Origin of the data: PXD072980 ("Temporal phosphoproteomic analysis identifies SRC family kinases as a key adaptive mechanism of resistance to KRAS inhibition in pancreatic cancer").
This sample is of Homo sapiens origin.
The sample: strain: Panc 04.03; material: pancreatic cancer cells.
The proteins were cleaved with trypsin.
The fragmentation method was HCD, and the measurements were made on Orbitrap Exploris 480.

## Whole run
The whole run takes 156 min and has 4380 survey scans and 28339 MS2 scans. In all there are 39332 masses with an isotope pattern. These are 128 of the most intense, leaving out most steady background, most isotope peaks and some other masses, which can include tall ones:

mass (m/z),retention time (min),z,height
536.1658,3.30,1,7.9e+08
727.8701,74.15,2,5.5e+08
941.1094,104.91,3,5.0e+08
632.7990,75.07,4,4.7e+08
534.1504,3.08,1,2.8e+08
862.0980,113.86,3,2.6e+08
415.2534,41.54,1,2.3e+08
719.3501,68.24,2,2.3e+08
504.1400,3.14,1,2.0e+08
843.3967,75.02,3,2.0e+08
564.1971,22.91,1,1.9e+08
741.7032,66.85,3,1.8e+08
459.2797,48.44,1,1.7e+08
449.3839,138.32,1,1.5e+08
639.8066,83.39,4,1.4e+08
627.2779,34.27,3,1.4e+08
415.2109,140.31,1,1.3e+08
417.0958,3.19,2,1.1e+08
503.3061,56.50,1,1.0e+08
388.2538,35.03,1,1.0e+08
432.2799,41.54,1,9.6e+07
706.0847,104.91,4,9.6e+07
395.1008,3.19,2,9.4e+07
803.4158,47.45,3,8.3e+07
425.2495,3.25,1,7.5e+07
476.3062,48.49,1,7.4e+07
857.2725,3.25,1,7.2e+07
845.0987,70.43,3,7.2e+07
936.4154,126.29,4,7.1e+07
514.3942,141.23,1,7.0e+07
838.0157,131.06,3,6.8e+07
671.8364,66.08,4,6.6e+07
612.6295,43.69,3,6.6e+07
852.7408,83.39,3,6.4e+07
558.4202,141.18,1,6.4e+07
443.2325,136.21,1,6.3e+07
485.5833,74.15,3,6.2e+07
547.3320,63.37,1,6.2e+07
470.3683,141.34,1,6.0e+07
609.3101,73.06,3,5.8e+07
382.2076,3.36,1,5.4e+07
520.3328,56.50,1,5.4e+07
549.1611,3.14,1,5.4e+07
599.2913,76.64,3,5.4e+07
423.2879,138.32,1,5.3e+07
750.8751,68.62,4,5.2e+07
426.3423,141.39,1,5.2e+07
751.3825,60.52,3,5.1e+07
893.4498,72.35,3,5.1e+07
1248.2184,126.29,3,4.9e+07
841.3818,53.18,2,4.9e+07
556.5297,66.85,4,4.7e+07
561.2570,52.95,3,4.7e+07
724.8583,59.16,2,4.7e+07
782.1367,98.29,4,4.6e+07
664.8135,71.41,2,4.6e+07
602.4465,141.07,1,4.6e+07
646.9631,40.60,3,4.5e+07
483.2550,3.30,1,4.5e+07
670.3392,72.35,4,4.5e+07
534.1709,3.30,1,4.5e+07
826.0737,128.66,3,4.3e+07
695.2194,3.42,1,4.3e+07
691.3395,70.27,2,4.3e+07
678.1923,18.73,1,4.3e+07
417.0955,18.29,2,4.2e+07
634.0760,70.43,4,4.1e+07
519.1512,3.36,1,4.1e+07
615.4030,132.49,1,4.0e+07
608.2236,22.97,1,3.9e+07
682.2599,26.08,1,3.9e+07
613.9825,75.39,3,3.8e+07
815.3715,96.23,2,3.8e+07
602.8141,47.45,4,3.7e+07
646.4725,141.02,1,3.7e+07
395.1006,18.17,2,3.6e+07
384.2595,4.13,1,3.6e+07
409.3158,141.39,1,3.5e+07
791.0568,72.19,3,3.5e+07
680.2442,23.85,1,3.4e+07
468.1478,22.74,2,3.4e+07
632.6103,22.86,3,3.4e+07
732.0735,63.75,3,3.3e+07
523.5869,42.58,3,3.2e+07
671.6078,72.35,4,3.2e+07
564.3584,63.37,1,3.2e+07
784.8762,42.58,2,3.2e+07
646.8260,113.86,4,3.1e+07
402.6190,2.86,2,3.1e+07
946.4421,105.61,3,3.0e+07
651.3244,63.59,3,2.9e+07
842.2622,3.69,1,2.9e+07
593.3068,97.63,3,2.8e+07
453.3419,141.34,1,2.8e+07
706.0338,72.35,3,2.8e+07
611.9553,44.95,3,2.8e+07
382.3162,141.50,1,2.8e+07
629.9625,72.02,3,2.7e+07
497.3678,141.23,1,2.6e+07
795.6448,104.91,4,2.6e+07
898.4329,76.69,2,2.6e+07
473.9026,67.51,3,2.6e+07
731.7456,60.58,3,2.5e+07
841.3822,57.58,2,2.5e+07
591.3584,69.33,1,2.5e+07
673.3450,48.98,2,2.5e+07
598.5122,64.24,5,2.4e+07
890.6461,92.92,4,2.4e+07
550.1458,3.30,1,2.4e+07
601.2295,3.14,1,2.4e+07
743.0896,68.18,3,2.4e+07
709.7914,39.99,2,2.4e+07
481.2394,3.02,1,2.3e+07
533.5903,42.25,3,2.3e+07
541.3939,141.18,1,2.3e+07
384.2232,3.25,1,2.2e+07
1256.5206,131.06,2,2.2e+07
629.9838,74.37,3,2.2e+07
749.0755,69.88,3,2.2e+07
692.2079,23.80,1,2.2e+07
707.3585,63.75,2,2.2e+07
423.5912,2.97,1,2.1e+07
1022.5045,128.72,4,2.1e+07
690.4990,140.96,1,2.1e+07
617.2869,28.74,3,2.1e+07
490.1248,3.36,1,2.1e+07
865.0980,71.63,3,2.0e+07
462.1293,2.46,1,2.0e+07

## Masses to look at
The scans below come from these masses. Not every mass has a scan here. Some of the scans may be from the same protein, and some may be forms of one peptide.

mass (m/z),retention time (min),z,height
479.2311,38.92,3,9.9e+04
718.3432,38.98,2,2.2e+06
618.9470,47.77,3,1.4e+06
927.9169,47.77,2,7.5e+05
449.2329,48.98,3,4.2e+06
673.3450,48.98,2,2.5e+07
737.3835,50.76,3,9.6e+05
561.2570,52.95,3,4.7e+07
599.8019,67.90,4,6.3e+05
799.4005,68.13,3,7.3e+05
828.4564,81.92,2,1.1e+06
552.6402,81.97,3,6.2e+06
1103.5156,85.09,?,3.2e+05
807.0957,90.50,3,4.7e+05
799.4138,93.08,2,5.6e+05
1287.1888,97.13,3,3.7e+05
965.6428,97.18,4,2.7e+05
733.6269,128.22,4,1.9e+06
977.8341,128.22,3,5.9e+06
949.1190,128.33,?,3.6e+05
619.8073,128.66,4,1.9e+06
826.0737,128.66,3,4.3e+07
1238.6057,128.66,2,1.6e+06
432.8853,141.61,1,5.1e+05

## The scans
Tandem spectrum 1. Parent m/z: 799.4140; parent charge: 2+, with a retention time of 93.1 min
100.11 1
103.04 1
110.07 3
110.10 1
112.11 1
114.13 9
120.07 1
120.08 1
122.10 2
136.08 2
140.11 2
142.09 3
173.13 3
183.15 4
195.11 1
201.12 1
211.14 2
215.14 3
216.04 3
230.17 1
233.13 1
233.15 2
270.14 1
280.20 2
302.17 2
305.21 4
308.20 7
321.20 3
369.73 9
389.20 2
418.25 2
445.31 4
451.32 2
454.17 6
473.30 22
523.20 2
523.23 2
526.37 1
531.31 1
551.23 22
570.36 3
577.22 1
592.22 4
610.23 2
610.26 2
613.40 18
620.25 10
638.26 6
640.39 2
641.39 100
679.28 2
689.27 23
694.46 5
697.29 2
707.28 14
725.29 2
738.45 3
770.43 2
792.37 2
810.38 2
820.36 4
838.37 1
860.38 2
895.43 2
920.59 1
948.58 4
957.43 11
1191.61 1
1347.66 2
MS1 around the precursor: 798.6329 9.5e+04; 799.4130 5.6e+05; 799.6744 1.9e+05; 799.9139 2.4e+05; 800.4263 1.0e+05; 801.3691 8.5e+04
Candidates:
- (+304.21)-PAPAPPLY(+79.97)SSLT | near certain
From: Disintegrin and metalloproteinase domain-containing protein 9 (ADAM9, Q13443)
What each peak is:
b(4) 641.39
b(2) 473.30
internal PPLY(+79.97) 551.23
a(4) 613.40
y(8) 957.43
internal PPL 308.20
internal PLY(+79.97) 454.17
internal PPLY(+79.97)S 638.26
internal PL-CO 183.15
b(7) 948.58
tag ion 305.21
a(2) 445.31
internal SL-CO 173.13
b(3) 570.36
Imm-Y(ph) 216.04
y(2)-H2O 215.14
b(5) 738.45
internal PPLY(+79.97)SS 725.29
y(3)-H2O 302.17
y(2) 233.15
b(10)-H2O 1347.66
Imm-Y 136.08
internal PL 211.14
y(4)-H2O 389.20
y(7) 860.38
internal SL 201.12
b(8) 1191.61
a(7) 920.59
internal PP 195.11
y(1) 120.07

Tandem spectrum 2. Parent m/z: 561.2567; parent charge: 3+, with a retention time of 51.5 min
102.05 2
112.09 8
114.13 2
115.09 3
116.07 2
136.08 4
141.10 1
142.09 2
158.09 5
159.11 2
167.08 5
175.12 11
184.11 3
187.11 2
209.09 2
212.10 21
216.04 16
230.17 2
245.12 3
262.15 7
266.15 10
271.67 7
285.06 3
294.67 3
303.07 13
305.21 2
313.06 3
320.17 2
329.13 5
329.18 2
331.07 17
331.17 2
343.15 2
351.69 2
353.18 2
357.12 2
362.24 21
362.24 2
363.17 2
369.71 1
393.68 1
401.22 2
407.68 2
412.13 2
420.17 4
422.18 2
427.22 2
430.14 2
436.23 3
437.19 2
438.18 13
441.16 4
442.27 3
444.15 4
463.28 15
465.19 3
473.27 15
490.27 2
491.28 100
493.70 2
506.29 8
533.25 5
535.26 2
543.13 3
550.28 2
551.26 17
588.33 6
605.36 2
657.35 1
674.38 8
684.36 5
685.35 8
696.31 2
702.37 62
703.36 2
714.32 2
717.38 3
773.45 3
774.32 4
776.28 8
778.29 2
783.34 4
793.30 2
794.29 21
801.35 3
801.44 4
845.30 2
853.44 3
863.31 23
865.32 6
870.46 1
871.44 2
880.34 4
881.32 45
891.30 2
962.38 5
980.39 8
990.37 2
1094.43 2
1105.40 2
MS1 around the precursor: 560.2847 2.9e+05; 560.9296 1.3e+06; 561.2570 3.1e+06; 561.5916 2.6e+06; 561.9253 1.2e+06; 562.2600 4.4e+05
Candidates:
- (+304.21)-Y(+79.97)ESSENEQRR | toss-up
- (+304.21)-YESS(+79.97)ENEQRR | long shot
- (+304.21)-YES(+79.97)SENEQRR | long shot
From: Pyrin and HIN domain-containing protein 1 (PYHIN1, Q6K0P9), if the peptide is right
What each peak is, assuming the first:
y(5) 702.37
y(1) 175.12
b(5) 980.39
y(5)-NH3 685.35
Imm-R-NH3 112.09
y(4) 588.33
y(5)-H2O 684.36
b(5)-H2O 962.38
y(1)-NH3 158.09
Imm-Y 136.08
y(4)²⁺ 294.67
b(6) 1094.43
y(5)²⁺ 351.69
Imm-E 102.05

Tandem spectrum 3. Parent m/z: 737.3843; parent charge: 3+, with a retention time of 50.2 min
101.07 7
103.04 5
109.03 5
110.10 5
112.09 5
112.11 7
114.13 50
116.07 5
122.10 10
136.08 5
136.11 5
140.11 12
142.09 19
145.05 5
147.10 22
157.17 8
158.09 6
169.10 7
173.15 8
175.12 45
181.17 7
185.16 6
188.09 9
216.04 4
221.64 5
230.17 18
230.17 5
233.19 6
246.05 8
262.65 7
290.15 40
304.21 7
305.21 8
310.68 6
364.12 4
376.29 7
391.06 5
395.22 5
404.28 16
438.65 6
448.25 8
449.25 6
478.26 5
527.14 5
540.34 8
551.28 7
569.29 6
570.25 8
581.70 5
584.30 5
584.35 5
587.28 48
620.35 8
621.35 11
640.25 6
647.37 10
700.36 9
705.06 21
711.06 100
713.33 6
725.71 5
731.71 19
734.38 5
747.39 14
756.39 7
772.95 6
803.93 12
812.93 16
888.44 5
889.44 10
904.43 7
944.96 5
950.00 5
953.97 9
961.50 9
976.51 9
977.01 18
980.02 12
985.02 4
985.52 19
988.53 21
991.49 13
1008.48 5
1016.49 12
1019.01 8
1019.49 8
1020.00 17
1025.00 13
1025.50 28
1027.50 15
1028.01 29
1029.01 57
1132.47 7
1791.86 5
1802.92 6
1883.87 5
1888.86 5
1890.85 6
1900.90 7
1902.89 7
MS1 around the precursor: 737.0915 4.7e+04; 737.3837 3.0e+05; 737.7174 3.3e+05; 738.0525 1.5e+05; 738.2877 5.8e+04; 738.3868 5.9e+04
Candidates:
- (+304.21)-VNEK(+304.21)Y(+79.97)STLPAEDR | near certain
From: Anoctamin-1 (ANO1, Q5XXA6)
What each peak is:
y(5) 587.28
y(1) 175.12
y(2) 290.15
parent-NH3³⁺ 731.71
b(1) 404.28
b(3) 647.37
y(6) 700.36
tag ion 305.21
y(5)-NH3 570.25
b(4)²⁺ 540.34
a(1) 376.29
y(1)-NH3 158.09
Imm-R-NH3 112.09
y(8) 888.44
Imm-Y 136.08
Imm-Y(ph) 216.04

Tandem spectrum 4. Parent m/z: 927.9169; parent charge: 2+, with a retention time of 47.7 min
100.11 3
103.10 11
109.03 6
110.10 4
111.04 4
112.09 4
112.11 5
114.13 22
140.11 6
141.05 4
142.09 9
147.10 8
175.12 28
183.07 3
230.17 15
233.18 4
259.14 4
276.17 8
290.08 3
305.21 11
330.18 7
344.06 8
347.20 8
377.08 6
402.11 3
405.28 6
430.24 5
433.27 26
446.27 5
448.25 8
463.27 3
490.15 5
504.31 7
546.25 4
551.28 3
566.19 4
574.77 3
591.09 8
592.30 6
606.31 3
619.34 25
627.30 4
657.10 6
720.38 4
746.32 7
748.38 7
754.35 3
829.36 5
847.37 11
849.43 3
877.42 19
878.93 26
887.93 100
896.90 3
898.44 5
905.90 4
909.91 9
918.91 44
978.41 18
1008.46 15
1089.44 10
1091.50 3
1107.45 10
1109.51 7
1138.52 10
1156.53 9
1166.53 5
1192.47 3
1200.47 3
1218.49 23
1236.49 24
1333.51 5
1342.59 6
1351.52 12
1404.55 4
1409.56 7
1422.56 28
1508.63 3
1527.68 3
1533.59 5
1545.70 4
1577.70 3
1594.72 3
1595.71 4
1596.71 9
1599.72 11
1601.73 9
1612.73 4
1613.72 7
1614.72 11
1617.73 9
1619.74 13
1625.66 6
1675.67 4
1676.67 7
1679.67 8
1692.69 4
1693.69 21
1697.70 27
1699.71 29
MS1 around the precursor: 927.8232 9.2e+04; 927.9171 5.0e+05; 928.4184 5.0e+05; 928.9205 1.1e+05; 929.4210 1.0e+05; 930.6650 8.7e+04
Candidates:
- (+304.21)-QADEEMTGY(+79.97)VATR | near certain
From: Mitogen-activated protein kinase 11 (MAPK11, Q15759)
What each peak is:
parent-H2O²⁺ 918.91
y(1) 175.12
y(12) 1422.56
parent-H3PO4²⁺ 878.93
b(1) 433.27
b(3) 619.34
y(10) 1236.49
y(10)-H2O 1218.49
b(5) 877.42
y(8) 978.41
b(6) 1008.46
y(11) 1351.52
tag ion 305.21
y(7) 847.37
y(9)-H2O 1089.44
y(9) 1107.45
y(3) 347.20
y(2) 276.17
b(2) 504.31
y(3)-NH3 330.18
b(7) 1109.51
b(4) 748.38
y(6) 746.32
b(9) 1409.56
a(1) 405.28
y(4) 446.27
b(8) 1166.53
y(11)-H2O 1333.51
y(7)-H2O 829.36
y(12)-H2O 1404.55
a(4) 720.38
Imm-R-NH3 112.09
y(2)-NH3 259.14
a(5) 849.43
internal TGY(+79.97) 402.11
b(7)-H2O 1091.50
b(10) 1508.63

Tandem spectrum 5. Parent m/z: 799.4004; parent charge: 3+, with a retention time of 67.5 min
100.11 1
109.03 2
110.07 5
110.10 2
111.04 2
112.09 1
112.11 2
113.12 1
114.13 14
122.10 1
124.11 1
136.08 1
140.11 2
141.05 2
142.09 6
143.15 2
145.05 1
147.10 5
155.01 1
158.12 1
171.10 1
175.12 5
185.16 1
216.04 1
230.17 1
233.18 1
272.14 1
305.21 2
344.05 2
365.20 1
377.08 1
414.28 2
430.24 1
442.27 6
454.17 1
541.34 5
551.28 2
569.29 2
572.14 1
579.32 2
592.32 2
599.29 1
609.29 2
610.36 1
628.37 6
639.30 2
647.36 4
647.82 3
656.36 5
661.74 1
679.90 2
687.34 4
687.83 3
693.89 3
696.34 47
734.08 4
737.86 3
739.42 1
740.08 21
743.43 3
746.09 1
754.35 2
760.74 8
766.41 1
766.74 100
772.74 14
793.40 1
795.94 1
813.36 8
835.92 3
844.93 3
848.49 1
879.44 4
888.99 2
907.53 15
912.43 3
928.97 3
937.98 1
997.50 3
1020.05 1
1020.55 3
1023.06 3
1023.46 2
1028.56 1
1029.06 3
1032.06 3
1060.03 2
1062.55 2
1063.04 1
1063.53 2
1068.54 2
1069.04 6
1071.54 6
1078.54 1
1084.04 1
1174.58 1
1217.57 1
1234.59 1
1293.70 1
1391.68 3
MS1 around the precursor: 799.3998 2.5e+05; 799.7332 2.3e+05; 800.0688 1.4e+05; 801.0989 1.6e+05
Candidates:
- (+304.21)-HVSPVT(+79.97)PPREVPIY(+79.97)ANR | near certain
From: Disintegrin and metalloproteinase domain-containing protein 9 (ADAM9, Q13443)
What each peak is:
parent-H3PO4³⁺ 766.74
y(11)²⁺ 696.34
b(6)-H3PO4 907.53
y(6) 813.36
b(3) 628.37
b(1) 442.27
Imm-H 110.07
y(1) 175.12
b(2) 541.34
y(15)-H3PO4²⁺ 879.44
y(11)-H2O²⁺ 687.34
y(7) 912.43
y(14)-H3PO4²⁺ 835.92
y(16)-H3PO4²⁺ 928.97
y(10)²⁺ 647.82
b(11)-H3PO4²⁺ 743.43
y(11) 1391.68
y(11)-NH3²⁺ 687.83
y(12)-H3PO4²⁺ 737.86
b(10)-H3PO4²⁺ 693.89
b(16)-H3PO4²⁺ 1062.55
internal PPREV 579.32
y(10)-NH3²⁺ 639.30
a(1) 414.28
y(8)-H2O 1023.46
tag ion 305.21
Imm-Y(ph) 216.04
y(2)-NH3 272.14
b(13)-H3PO4²⁺ 848.49
Imm-R-NH3 112.09
internal PIY(+79.97) 454.17
Imm-Y 136.08
b(3)-H2O 610.36
y(9)²⁺ 599.29
parent-H2O³⁺ 793.40

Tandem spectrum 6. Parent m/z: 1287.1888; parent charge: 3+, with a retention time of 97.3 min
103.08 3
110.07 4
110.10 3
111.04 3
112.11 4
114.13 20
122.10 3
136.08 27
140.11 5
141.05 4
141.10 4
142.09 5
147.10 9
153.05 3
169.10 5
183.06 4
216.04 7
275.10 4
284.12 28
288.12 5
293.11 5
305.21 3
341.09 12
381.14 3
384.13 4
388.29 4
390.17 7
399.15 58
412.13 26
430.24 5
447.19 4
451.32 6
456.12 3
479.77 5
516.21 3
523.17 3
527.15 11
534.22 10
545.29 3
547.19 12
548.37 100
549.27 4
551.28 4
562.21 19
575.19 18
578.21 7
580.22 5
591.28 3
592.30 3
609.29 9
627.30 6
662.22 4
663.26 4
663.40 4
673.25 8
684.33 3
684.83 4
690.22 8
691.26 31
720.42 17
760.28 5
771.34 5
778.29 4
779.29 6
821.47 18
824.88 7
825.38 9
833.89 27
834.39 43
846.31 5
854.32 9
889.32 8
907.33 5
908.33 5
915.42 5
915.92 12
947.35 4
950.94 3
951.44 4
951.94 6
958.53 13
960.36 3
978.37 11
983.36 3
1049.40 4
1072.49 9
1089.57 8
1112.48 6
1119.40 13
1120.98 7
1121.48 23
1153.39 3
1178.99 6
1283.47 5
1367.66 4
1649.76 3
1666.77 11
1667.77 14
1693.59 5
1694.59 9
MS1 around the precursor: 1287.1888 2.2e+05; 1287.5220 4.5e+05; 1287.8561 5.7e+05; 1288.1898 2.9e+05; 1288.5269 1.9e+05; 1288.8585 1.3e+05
Candidates:
- (+42.01)-SYPADDYESEAAYDPY(+79.97)AYPSDYDMHTGDPK(+304.21) | very likely
From: Eukaryotic translation initiation factor 3 subunit L (EIF3L, Q9Y262)
What each peak is:
y(2) 548.37
internal PADD 399.15
y(12)²⁺ isotope 834.39
b(6) 691.26
internal PAD 284.12
Imm-Y 136.08
y(12)²⁺ 833.89
internal PY(+79.97)A 412.13
internal PADDY 562.21
internal PY(+79.97)AY 575.19
y(5) 821.47
y(4) 720.42
y(12) isotope 1667.77
y(6) 958.53
internal YDMH 547.19
internal DPY(+79.97)A 527.15
y(12) 1666.77
y(12)-H2O²⁺ isotope 825.38
b(7) 854.32
b(6)-H2O 673.25
y(7) 1089.57
y(16)²⁺ 1120.98
internal PSDYD 578.21
b(3) 390.17
y(12)-H2O²⁺ 824.88
Imm-Y(ph) 216.04
y(1) 451.32
y(16)-NH3²⁺ 1112.48
y(14)²⁺ 2nd isotope 951.94
y(6)²⁺ 479.77
internal SEA 288.12
b(2) 293.11
y(13)²⁺ 915.42
y(14)²⁺ isotope 951.44
a(6) 663.26
y(9)²⁺ isotope 684.83
y(3) 663.40
internal DMH 384.13
Imm-H 110.07
b(2)-H2O 275.10
internal YPAD 447.19
y(9) 1367.66
b(8) 983.36
y(14)²⁺ 950.94
y(7)²⁺ 545.29
tag ion 305.21
internal DPY(+79.97) 456.12
y(9)²⁺ 684.33
internal DDYE 523.17

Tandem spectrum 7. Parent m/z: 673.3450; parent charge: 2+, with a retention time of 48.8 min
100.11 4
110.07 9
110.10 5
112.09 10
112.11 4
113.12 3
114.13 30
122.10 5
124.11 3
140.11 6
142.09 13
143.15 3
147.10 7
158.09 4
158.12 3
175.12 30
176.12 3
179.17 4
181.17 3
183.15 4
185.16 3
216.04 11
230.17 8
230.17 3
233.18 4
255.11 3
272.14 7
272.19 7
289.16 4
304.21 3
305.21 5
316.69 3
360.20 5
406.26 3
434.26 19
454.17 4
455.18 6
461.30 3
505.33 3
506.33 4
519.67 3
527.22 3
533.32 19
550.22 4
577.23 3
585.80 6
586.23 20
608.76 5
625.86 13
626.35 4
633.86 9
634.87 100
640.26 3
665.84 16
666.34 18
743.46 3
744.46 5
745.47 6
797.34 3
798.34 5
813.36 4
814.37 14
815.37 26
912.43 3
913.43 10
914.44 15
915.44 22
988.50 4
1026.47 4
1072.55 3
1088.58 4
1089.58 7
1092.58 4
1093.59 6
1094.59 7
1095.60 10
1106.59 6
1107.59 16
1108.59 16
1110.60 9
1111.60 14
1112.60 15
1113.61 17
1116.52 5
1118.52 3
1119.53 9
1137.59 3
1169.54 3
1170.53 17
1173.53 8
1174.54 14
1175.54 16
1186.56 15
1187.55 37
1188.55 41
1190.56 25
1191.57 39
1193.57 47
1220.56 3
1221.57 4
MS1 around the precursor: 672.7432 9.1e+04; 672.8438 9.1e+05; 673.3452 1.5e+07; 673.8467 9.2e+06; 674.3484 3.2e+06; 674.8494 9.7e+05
Against scan 5, this peptide measures about 1050.50 Da lighter. The peaks in common include scan 5's y(1), y(6) and y(7).
Candidates:
- (+304.21)-EVPIY(+79.97)ANR | very likely
From: Disintegrin and metalloproteinase domain-containing protein 9 (ADAM9, Q13443)
What each peak is:
y(1) 175.12
b(1) 434.26
b(2) 533.32
Imm-Y(ph) 216.04
Imm-R-NH3 112.09
y(2)-NH3 272.14
tag ion 305.21
y(3) 360.20
y(1)-NH3 158.09
y(6) 813.36
y(2) 289.16
a(1) 406.26
y(7) 912.43
a(2) 505.33
b(4) 743.46

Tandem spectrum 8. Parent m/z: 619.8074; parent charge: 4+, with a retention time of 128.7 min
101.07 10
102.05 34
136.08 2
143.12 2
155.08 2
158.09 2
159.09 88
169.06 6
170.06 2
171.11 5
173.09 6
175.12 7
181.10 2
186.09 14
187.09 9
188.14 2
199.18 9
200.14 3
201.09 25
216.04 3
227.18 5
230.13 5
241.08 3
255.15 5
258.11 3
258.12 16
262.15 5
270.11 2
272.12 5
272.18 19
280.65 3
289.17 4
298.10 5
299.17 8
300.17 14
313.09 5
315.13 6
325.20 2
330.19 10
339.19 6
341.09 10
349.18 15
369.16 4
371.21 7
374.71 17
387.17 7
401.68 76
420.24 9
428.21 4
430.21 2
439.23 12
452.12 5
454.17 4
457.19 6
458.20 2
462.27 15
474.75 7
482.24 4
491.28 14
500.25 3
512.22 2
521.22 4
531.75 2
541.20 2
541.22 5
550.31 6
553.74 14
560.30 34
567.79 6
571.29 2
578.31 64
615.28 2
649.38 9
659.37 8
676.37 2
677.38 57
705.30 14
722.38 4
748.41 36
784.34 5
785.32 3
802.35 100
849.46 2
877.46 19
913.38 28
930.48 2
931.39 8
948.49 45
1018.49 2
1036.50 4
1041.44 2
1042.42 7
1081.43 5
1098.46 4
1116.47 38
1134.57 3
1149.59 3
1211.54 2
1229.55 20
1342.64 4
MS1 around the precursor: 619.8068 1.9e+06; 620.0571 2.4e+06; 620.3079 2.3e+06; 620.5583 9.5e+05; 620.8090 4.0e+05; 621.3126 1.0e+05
Candidates:
- (+304.21)-DASVAEAWLLGQEPY(+79.97)LSSR | near certain
From: Spectrin beta chain, non-erythrocytic 1 (SPTBN1, Q01082)
What each peak is:
y(6) 802.35
Imm-W 159.09
y(6)²⁺ 401.68
b(3) 578.31
b(4) 677.38
b(7) 948.49
y(9) 1116.47
b(5) 748.41
Imm-E 102.05
b(3)-H2O 560.30
y(7)-H2O 913.38
internal AE 201.09
y(10) 1229.55
b(6) 877.46
internal WL-CO 272.18
internal AW 258.12
y(3) 349.18
y(4) 462.27
internal GQ 186.09
b(2) 491.28
y(5) 705.30
internal WL 300.17
Imm-Q 101.07
internal PY(+79.97) 341.09
b(1) 420.24
a(4) 649.38
internal LL-CO 199.18
b(4)-H2O 659.37
y(7) 931.39
internal LGQ 299.17
y(8)-NH3 1042.42
internal AWL 371.21
y(1) 175.12
internal EAW 387.17
internal GQE 315.13
a(3) 550.31
y(7)-H2O²⁺ 457.19
internal AE-CO 173.09
y(6)-H2O 784.34
internal PY(+79.97)-CO 313.09
internal AW-CO 230.13
internal AEA 272.12
y(2) 262.15
internal VA 171.11
internal LL 227.18
y(11) 1342.64
internal PY(+79.97)L 454.17
internal EAW-H2O 369.16
internal LGQE 428.21
y(8)-H2O²⁺ 521.22
y(9)-H2O 1098.46
y(6)-NH3 785.32
internal EAWL 500.25
internal QE 258.11
Imm-Y(ph) 216.04
b(8) 1134.57
y(10)²⁺ 615.28
Imm-Y 136.08
internal PY(+79.97)LS 541.20
a(6) 849.46
y(8)-H2O 1041.44
b(7)-H2O 930.48
internal VA-CO 143.12
internal AEAW 458.20
y(1)-NH3 158.09
y(10)-H2O 1211.54

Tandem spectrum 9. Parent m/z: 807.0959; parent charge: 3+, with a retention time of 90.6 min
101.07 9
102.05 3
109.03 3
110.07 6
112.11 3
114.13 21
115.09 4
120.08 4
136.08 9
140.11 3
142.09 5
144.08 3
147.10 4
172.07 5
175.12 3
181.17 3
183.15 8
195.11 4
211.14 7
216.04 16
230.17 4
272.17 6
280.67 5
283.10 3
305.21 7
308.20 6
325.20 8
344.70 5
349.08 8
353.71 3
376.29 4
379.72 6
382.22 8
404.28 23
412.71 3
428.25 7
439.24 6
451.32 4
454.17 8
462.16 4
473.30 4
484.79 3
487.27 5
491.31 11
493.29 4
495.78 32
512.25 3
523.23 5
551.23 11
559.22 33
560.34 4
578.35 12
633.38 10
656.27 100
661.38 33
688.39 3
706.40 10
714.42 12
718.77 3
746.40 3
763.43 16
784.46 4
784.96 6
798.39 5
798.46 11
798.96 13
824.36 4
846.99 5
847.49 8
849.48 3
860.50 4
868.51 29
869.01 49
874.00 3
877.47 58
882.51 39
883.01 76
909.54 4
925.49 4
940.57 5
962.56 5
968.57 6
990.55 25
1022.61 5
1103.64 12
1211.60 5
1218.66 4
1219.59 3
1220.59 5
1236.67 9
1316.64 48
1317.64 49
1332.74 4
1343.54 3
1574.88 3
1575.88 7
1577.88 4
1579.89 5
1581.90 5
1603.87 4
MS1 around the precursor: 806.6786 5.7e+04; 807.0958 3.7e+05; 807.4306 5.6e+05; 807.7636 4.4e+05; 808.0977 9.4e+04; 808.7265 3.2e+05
Candidates:
- (+304.21)-VSSQGNLIPARPAPAPPLY(+79.97)S | near certain
From: Disintegrin and metalloproteinase domain-containing protein 9 (ADAM9, Q13443)
What each peak is:
y(5) 656.27
b(15)²⁺ isotope 883.01
b(6) 877.47
y(12) isotope 1317.64
y(12) 1316.64
b(15)²⁺ 882.51
y(4) 559.22
b(7) 990.55
b(1) 404.28
Imm-Y(ph) 216.04
b(5) 763.43
b(13)²⁺ isotope 798.96
b(8) 1103.64
b(11)²⁺ 714.42
b(3) 578.35
b(2) 491.31
b(13)²⁺ 798.46
internal PPLY(+79.97) 551.23
b(4) 706.40
Imm-Y 136.08
Imm-Q 101.07
internal IP-CO 183.15
internal PAR 325.20
internal PLY(+79.97) 454.17
y(2) 349.08
b(14)²⁺ isotope 847.49
internal IP 211.14
tag ion 305.21
internal PPL 308.20
internal GN 172.07
b(14)²⁺ 846.99
a(7) 962.56
y(3) 462.16
b(3)-H2O 560.34
internal PARPA 493.29
b(2)-H2O 473.30
internal PP 195.11
y(7) 824.36
a(1) 376.29
b(15)-NH3²⁺ 874.00
b(4)-H2O 688.39
a(6) 849.48
b(5)-NH3 746.40
y(11) 1219.59
internal GN-CO 144.08

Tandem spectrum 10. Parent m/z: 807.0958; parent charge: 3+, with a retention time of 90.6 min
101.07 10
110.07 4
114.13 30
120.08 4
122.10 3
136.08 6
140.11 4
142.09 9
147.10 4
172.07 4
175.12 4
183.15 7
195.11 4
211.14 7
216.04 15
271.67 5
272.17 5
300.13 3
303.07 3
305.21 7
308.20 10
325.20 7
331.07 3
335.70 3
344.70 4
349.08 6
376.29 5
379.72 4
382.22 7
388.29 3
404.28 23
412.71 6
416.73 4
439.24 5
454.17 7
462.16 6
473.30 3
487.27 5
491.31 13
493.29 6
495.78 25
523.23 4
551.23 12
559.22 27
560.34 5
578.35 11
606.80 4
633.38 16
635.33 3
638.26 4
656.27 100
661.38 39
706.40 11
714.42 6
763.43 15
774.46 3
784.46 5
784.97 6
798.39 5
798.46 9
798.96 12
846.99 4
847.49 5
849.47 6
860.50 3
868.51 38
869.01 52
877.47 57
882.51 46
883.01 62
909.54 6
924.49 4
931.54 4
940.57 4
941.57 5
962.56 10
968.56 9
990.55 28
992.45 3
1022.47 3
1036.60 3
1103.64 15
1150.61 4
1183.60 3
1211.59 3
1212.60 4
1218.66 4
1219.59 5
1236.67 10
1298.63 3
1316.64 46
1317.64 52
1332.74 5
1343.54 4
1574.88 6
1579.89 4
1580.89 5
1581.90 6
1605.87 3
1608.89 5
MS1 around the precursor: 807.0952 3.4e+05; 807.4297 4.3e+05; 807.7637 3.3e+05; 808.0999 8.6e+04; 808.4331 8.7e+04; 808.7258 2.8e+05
Same precursor as scan 9 and at about the same time. The peaks in common include that scan's b(14)²⁺, b(15)²⁺, y(2), y(3), y(4), y(5), y(11) and y(12).
Candidates:
- (+304.21)-VSSQGNLIPARPAPAPPLY(+79.97)S | near certain
From: Disintegrin and metalloproteinase domain-containing protein 9 (ADAM9, Q13443)
What each peak is:
y(5) 656.27
b(15)²⁺ isotope 883.01
b(6) 877.47
y(12) isotope 1317.64
y(12) 1316.64
b(15)²⁺ 882.51
b(7) 990.55
y(4) 559.22
b(1) 404.28
Imm-Y(ph) 216.04
b(8) 1103.64
b(5) 763.43
b(2) 491.31
b(13)²⁺ isotope 798.96
internal PPLY(+79.97) 551.23
b(4) 706.40
b(3) 578.35
internal PPL 308.20
a(7) 962.56
Imm-Q 101.07
b(13)²⁺ 798.46
internal IP-CO 183.15
internal PAR 325.20
internal IP 211.14
internal PLY(+79.97) 454.17
tag ion 305.21
Imm-Y 136.08
b(11)²⁺ 714.42
y(2) 349.08
a(6) 849.47
internal PARPA 493.29
y(3) 462.16
a(1) 376.29
b(3)-H2O 560.34
y(11) 1219.59
b(14)²⁺ isotope 847.49
internal GN 172.07
y(5)-H2O 638.26
b(14)²⁺ 846.99
internal PP 195.11
b(2)-H2O 473.30
y(9) 992.45
internal QGN 300.13
y(12)-H2O 1298.63
y(2)-H2O 331.07

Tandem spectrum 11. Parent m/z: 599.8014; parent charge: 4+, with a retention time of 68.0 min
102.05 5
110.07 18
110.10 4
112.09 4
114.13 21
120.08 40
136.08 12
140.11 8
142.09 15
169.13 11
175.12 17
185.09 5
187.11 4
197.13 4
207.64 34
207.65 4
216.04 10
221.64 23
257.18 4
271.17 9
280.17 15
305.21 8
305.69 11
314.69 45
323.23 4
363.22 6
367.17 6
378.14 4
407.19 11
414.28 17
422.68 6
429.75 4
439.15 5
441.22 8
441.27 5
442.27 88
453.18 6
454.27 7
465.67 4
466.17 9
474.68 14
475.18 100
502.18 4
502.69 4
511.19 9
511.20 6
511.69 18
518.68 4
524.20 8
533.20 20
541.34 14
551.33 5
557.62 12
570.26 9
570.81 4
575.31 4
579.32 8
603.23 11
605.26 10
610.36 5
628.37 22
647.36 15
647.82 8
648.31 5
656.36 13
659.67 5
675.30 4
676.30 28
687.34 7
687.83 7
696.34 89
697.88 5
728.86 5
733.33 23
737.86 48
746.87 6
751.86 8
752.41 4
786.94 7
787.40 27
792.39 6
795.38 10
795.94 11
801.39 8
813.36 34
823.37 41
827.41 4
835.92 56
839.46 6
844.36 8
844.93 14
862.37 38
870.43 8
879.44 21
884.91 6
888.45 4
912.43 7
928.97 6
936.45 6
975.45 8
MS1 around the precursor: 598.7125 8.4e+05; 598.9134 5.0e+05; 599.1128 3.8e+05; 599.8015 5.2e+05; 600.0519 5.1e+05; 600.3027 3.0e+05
Same neutral mass as scan 5, in a different charge state and at about the same time. Shared peaks include scan 5's b(1), b(2), b(3), y(1), y(6), y(7), y(10)²⁺ and y(11)²⁺.
Candidates:
- (+304.21)-HVSPVT(+79.97)PPREVPIY(+79.97)ANR | near certain
From: Disintegrin and metalloproteinase domain-containing protein 9 (ADAM9, Q13443)
What each peak is:
y(11)²⁺ 696.34
b(1) 442.27
y(14)-H3PO4²⁺ 835.92
y(12)-H3PO4²⁺ 737.86
b(3)²⁺ 314.69
y(6) 813.36
y(13)-H3PO4²⁺ 787.40
b(1)²⁺ 221.64
b(3) 628.37
y(15)-H3PO4²⁺ 879.44
Imm-H 110.07
y(1) 175.12
a(1) 414.28
b(2) 541.34
Imm-Y 136.08
y(4) 603.23
b(3)-H2O²⁺ 305.69
y(6)²⁺ 407.19
internal PV-CO 169.13
Imm-Y(ph) 216.04
b(2)²⁺ 271.17
tag ion 305.21
internal PPREV 579.32
y(10)²⁺ 647.82
y(11)-NH3²⁺ 687.83
y(11)-H2O²⁺ 687.34
y(7) 912.43
b(6)-H3PO4²⁺ 454.27
b(4)²⁺ 363.22
y(16)-H3PO4²⁺ 928.97
y(14)²⁺ 884.91
Imm-E 102.05
b(3)-H2O 610.36
internal SP 185.09
internal VS 187.11
internal PVT(+79.97) 378.14
parent-H3PO4⁴⁺ 575.31
Imm-R-NH3 112.09
internal PV 197.13

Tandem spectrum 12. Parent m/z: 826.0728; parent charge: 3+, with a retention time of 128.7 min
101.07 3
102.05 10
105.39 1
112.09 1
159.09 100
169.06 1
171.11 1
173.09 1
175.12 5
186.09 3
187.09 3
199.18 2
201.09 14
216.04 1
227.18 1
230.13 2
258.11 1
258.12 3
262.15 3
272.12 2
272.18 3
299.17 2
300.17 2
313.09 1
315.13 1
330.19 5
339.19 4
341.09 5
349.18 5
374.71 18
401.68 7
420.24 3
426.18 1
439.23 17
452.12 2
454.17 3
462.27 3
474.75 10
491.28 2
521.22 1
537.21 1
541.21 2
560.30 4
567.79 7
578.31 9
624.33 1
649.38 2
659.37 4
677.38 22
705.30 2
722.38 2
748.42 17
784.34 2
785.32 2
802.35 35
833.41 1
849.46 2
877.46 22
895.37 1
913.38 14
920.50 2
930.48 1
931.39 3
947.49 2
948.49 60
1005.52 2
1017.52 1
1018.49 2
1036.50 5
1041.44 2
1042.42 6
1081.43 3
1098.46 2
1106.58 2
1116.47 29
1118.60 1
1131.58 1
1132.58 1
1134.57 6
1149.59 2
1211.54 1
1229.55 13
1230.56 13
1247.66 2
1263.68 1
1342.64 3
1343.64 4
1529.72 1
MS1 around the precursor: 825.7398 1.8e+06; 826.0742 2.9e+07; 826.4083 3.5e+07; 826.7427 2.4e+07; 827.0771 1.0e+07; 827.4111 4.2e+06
The same neutral mass as scan 8, at another charge and at about the same time. The peaks in common include that scan's y(4), y(5), y(6), y(6)²⁺, y(7), y(9), y(10) and y(11).
Candidates:
- (+304.21)-DASVAEAWLLGQEPY(+79.97)LSSR | near certain
From: Spectrin beta chain, non-erythrocytic 1 (SPTBN1, Q01082)
What each peak is:
Imm-W 159.09
b(7) 948.49
y(6) 802.35
y(9) 1116.47
b(4) 677.38
b(6) 877.46
b(5) 748.42
y(7)-H2O 913.38
internal AE 201.09
y(10) isotope 1230.56
y(10) 1229.55
Imm-E 102.05
b(3) 578.31
y(6)²⁺ 401.68
y(8)-NH3 1042.42
b(8) 1134.57
internal PY(+79.97) 341.09
y(1) 175.12
y(3) 349.18
b(4)-H2O 659.37
y(11) isotope 1343.64
b(3)-H2O 560.30
y(11) 1342.64
y(7) 931.39
internal WL-CO 272.18
y(4) 462.27
internal AW 258.12
internal GQ 186.09
internal PY(+79.97)L 454.17
y(2) 262.15
b(1) 420.24
Imm-Q 101.07
b(9) 1247.66
b(2) 491.28
y(6)-H2O 784.34
internal LL-CO 199.18
a(8) 1106.58
internal WL 300.17
y(9)-H2O 1098.46
a(4) 649.38
a(7) 920.50
internal LGQ 299.17
internal AEA 272.12
y(8)-H2O 1041.44
y(6)-NH3 785.32
y(5) 705.30
internal AW-CO 230.13
a(6) 849.46
internal PY(+79.97)LS 541.21
internal PY(+79.97)-CO 313.09
internal GQE 315.13
b(7)-H2O 930.48
internal VA 171.11
y(8)-H2O²⁺ 521.22
internal QE 258.11
internal LL 227.18
y(10)-H2O 1211.54
Imm-R-NH3 112.09
internal AE-CO 173.09
Imm-Y(ph) 216.04

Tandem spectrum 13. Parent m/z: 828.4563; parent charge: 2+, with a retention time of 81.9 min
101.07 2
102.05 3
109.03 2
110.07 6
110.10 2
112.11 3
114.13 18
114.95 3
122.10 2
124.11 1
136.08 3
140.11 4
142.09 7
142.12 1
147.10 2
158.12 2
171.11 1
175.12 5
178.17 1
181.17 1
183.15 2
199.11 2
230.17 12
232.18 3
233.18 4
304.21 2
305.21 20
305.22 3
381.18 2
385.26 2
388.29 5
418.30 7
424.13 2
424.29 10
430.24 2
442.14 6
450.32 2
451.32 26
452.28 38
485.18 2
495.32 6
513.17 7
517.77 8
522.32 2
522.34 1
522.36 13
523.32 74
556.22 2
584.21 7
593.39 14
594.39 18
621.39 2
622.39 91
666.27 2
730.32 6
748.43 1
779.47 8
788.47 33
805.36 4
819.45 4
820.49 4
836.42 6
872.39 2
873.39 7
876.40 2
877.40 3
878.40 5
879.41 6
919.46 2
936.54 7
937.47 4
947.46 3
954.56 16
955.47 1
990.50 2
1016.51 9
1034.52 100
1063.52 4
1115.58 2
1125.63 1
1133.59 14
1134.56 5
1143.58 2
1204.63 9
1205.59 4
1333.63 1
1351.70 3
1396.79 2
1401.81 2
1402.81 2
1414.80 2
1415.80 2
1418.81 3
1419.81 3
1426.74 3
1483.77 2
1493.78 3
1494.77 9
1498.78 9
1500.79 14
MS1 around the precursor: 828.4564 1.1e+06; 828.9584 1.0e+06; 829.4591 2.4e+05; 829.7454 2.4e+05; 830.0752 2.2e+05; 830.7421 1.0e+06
Candidates:
- (+304.21)-FAVPTY(+79.97)AAK(+304.21) | near certain
From: Disintegrin and metalloproteinase domain-containing protein 9 (ADAM9, Q13443)
What each peak is:
y(6) 1034.52
b(3) 622.39
b(2) 523.32
b(1) 452.28
y(1) 451.32
tag ion 305.21
a(3) 594.39
y(7) 1133.59
y(3) 593.39
y(2) 522.36
a(1) 424.29
y(8) 1204.63
y(6)-H2O 1016.51
y(6)²⁺ 517.77
parent-H3PO4²⁺ 779.47
internal PTY(+79.97)AA 584.21
internal PTY(+79.97)A 513.17
a(2) 495.32
y(4) 836.42
internal PTY(+79.97) 442.14
b(7) 1134.56
b(8) 1205.59
y(5) 937.47
b(6) 1063.52
parent-H2O²⁺ 819.45
b(5) 820.49
Imm-Y 136.08
y(5)-H2O 919.46
internal PTY(+79.97)-H2O 424.13
y(7)-H2O 1115.58
internal PT 199.11
internal AV 171.11

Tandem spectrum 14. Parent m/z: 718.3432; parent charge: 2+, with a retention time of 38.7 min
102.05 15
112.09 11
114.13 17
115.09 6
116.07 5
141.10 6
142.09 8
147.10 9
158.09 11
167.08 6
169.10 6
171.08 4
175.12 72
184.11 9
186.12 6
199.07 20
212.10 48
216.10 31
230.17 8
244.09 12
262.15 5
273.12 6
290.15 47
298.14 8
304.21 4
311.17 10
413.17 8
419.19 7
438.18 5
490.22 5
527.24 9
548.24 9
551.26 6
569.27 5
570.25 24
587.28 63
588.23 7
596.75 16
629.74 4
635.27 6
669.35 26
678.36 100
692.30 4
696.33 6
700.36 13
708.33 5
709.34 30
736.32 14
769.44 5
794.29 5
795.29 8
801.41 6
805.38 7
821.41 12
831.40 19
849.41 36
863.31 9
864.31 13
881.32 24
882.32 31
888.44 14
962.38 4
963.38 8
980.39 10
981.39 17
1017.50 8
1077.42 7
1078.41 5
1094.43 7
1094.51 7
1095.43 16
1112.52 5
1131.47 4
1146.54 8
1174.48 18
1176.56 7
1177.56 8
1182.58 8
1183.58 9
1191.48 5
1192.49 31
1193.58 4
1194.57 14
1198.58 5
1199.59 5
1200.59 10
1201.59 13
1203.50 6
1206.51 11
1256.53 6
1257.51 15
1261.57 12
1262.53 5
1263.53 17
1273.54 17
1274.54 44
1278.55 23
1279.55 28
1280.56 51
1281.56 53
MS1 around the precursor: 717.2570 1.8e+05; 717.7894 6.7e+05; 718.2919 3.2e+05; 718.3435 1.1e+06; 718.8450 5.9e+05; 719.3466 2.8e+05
Against scan 3, the neutral mass is about 774.46 Da lighter. Shared peaks include scan 3's y(1), y(2), y(5), y(6) and y(8).
Candidates:
- (+304.21)-Y(+79.97)STLPAEDR | near certain
From: Anoctamin-1 (ANO1, Q5XXA6)
What each peak is:
y(1) 175.12
y(5) 587.28
y(2) 290.15
b(4) 849.41
parent-H2O²⁺ 709.34
parent-H3PO4²⁺ 669.35
y(5)-NH3 570.25
b(4)-H2O 831.40
Imm-E 102.05
b(3) 736.32
y(8) 888.44
y(6) 700.36
a(4) 821.41
b(8) 1261.57
Imm-R-NH3 112.09
y(1)-NH3 158.09
b(1) 548.24
internal PAE 298.14
b(7) 1146.54
b(6) 1017.50
internal PAED 413.17
y(3) 419.19
y(7) 801.41
y(2)-NH3 273.12
b(2) 635.27
y(5)-H2O 569.27
a(3) 708.33
y(4) 490.22

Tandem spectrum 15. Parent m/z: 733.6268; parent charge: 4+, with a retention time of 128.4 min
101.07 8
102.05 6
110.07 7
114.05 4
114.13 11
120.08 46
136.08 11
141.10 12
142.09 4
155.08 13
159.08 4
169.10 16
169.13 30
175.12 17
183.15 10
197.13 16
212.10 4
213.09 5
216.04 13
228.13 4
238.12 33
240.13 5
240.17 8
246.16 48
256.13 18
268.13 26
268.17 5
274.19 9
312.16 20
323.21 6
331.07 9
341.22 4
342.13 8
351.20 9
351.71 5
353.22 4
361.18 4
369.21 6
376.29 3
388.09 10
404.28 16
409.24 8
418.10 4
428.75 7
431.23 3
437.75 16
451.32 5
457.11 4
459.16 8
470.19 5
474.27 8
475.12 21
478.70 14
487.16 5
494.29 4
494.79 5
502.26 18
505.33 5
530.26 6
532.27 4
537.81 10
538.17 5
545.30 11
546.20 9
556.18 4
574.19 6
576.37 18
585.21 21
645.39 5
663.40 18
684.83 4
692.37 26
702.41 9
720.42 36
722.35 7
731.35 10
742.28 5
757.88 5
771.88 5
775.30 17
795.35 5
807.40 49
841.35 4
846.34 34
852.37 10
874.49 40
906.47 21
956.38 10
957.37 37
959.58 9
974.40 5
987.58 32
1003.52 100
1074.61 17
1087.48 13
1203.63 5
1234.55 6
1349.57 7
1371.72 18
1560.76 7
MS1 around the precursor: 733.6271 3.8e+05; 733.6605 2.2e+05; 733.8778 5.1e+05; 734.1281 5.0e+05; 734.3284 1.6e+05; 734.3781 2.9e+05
Candidates:
- (+304.21)-VTASGPGLSSY(+79.97)GVPASLPVDFAIDAR | near certain
From: Filamin-B (FLNB, O75369)
What each peak is:
y(9) 1003.52
y(7) 807.40
y(2) 246.16
Imm-F 120.08
b(7) 874.49
b(5) 720.42
internal PAS-H2O 238.12
b(8) 987.58
internal VP-CO 169.13
y(6) 692.37
y(8) 906.47
internal SSY(+79.97)G 475.12
internal PVD 312.16
internal PAS 256.13
b(4) 663.40
y(9)²⁺ 502.26
b(3) 576.37
y(13) 1371.72
y(1) 175.12
b(9) 1074.61
internal PA 169.10
internal VP 197.13
b(1) 404.28
internal GP 155.08
Imm-Y(ph) 216.04
internal PA-CO 141.10
y(5) 545.30
Imm-Y 136.08
internal SY(+79.97)G 388.09
b(5)-H2O 702.41
a(8) 959.58
internal SY(+79.97) 331.07
y(4) 474.27
b(13) 1560.76
internal PASL 369.21
internal PVDFA 530.26
b(2) 505.33
internal PGL 268.17
internal SY(+79.97)GV 487.16
b(4)-H2O 645.39
y(11) 1203.63
internal AS 159.08
internal GPG 212.10
y(3) 361.18
internal SSY(+79.97) 418.10
a(1) 376.29

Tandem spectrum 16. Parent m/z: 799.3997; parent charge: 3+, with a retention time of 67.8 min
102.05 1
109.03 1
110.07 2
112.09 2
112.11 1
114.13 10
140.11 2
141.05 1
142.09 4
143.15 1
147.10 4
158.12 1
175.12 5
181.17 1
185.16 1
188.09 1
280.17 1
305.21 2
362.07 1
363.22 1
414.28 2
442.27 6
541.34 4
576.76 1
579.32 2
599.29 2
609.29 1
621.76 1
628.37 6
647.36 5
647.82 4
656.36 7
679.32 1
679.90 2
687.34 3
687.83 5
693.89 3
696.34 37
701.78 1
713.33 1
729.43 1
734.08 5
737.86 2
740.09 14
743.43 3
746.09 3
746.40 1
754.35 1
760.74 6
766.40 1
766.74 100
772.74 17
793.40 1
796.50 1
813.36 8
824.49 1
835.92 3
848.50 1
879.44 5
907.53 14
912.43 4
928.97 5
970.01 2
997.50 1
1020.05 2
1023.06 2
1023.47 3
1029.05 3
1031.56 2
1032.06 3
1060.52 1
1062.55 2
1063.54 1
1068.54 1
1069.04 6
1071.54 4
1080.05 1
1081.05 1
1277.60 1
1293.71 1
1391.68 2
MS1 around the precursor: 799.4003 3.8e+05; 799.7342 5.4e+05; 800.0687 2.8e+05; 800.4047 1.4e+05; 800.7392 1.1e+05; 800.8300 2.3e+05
Same neutral mass as scan 11, at another charge and at about the same time. The peaks in common include that scan's b(2), b(3), b(4)²⁺, y(1), y(6), y(7), y(10)²⁺ and y(11)²⁺.
Candidates:
- (+304.21)-HVSPVT(+79.97)PPREVPIY(+79.97)ANR | near certain
From: Disintegrin and metalloproteinase domain-containing protein 9 (ADAM9, Q13443)
What each peak is:
parent-H3PO4³⁺ 766.74
y(11)²⁺ 696.34
b(6)-H3PO4 907.53
y(6) 813.36
b(1) 442.27
b(3) 628.37
y(16)-H3PO4²⁺ 928.97
y(11)-NH3²⁺ 687.83
y(15)-H3PO4²⁺ 879.44
y(1) 175.12
y(10)²⁺ 647.82
b(2) 541.34
y(7) 912.43
y(11)-H2O²⁺ 687.34
y(14)-H3PO4²⁺ 835.92
b(11)-H3PO4²⁺ 743.43
y(8)-H2O 1023.47
b(10)-H3PO4²⁺ 693.89
y(11) 1391.68
Imm-R-NH3 112.09
internal PPREV 579.32
tag ion 305.21
Imm-H 110.07
a(1) 414.28
y(9)²⁺ 599.29
b(14)-H3PO4²⁺ 970.01
b(16)-H3PO4²⁺ 1062.55
y(12)-H3PO4²⁺ 737.86
b(13)-H3PO4²⁺ 848.50
a(5) 796.50
b(4)²⁺ 363.22
y(10)-NH3 1277.60
b(5) 824.49
Imm-E 102.05
parent-H2O³⁺ 793.40

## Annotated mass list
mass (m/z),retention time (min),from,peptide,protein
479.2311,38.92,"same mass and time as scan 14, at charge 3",(+304.21)-Y(+79.97)STLPAEDR,ANO1
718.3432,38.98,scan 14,(+304.21)-Y(+79.97)STLPAEDR,ANO1
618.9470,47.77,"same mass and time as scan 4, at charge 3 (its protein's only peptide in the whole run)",(+304.21)-QADEEMTGY(+79.97)VATR,MAPK11 (rests on one peptide)
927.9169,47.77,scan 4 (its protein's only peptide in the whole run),(+304.21)-QADEEMTGY(+79.97)VATR,MAPK11 (rests on one peptide)
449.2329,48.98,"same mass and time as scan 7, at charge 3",(+304.21)-EVPIY(+79.97)ANR,ADAM9
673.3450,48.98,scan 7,(+304.21)-EVPIY(+79.97)ANR,ADAM9
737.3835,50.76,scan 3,(+304.21)-VNEK(+304.21)Y(+79.97)STLPAEDR,ANO1
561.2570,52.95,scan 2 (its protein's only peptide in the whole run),(+304.21)-Y(+79.97)ESSENEQRR (only a guess),"PYHIN1, if the peptide is right (rests on one peptide)"
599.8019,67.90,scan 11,(+304.21)-HVSPVT(+79.97)PPREVPIY(+79.97)ANR,ADAM9
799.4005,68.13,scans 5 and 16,(+304.21)-HVSPVT(+79.97)PPREVPIY(+79.97)ANR,ADAM9
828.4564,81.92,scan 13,(+304.21)-FAVPTY(+79.97)AAK(+304.21),ADAM9
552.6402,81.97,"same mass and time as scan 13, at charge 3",(+304.21)-FAVPTY(+79.97)AAK(+304.21),ADAM9
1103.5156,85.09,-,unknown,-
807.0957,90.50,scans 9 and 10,(+304.21)-VSSQGNLIPARPAPAPPLY(+79.97)S,ADAM9
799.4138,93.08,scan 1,(+304.21)-PAPAPPLY(+79.97)SSLT,ADAM9
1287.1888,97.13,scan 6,(+42.01)-SYPADDYESEAAYDPY(+79.97)AYPSDYDMHTGDPK(+304.21),EIF3L
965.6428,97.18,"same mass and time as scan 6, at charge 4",(+42.01)-SYPADDYESEAAYDPY(+79.97)AYPSDYDMHTGDPK(+304.21),EIF3L
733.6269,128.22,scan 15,(+304.21)-VTASGPGLSSY(+79.97)GVPASLPVDFAIDAR,FLNB
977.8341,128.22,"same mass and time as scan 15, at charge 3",(+304.21)-VTASGPGLSSY(+79.97)GVPASLPVDFAIDAR,FLNB
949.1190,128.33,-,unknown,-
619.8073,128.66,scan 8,(+304.21)-DASVAEAWLLGQEPY(+79.97)LSSR,SPTBN1
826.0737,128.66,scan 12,(+304.21)-DASVAEAWLLGQEPY(+79.97)LSSR,SPTBN1
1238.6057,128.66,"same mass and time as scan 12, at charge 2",(+304.21)-DASVAEAWLLGQEPY(+79.97)LSSR,SPTBN1
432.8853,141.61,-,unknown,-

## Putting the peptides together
- Scans 1, 5, 7, 9, 10, 11, 13 and 16: 5 peptides of Disintegrin and metalloproteinase domain-containing protein 9 (ADAM9, Q13443). These scans cover residues 756-781 and 797-819 of its 819 residues.
- Scans 3 and 14: 2 peptides of Anoctamin-1 (ANO1, Q5XXA6). These scans cover residues 3-15 of its 986 residues.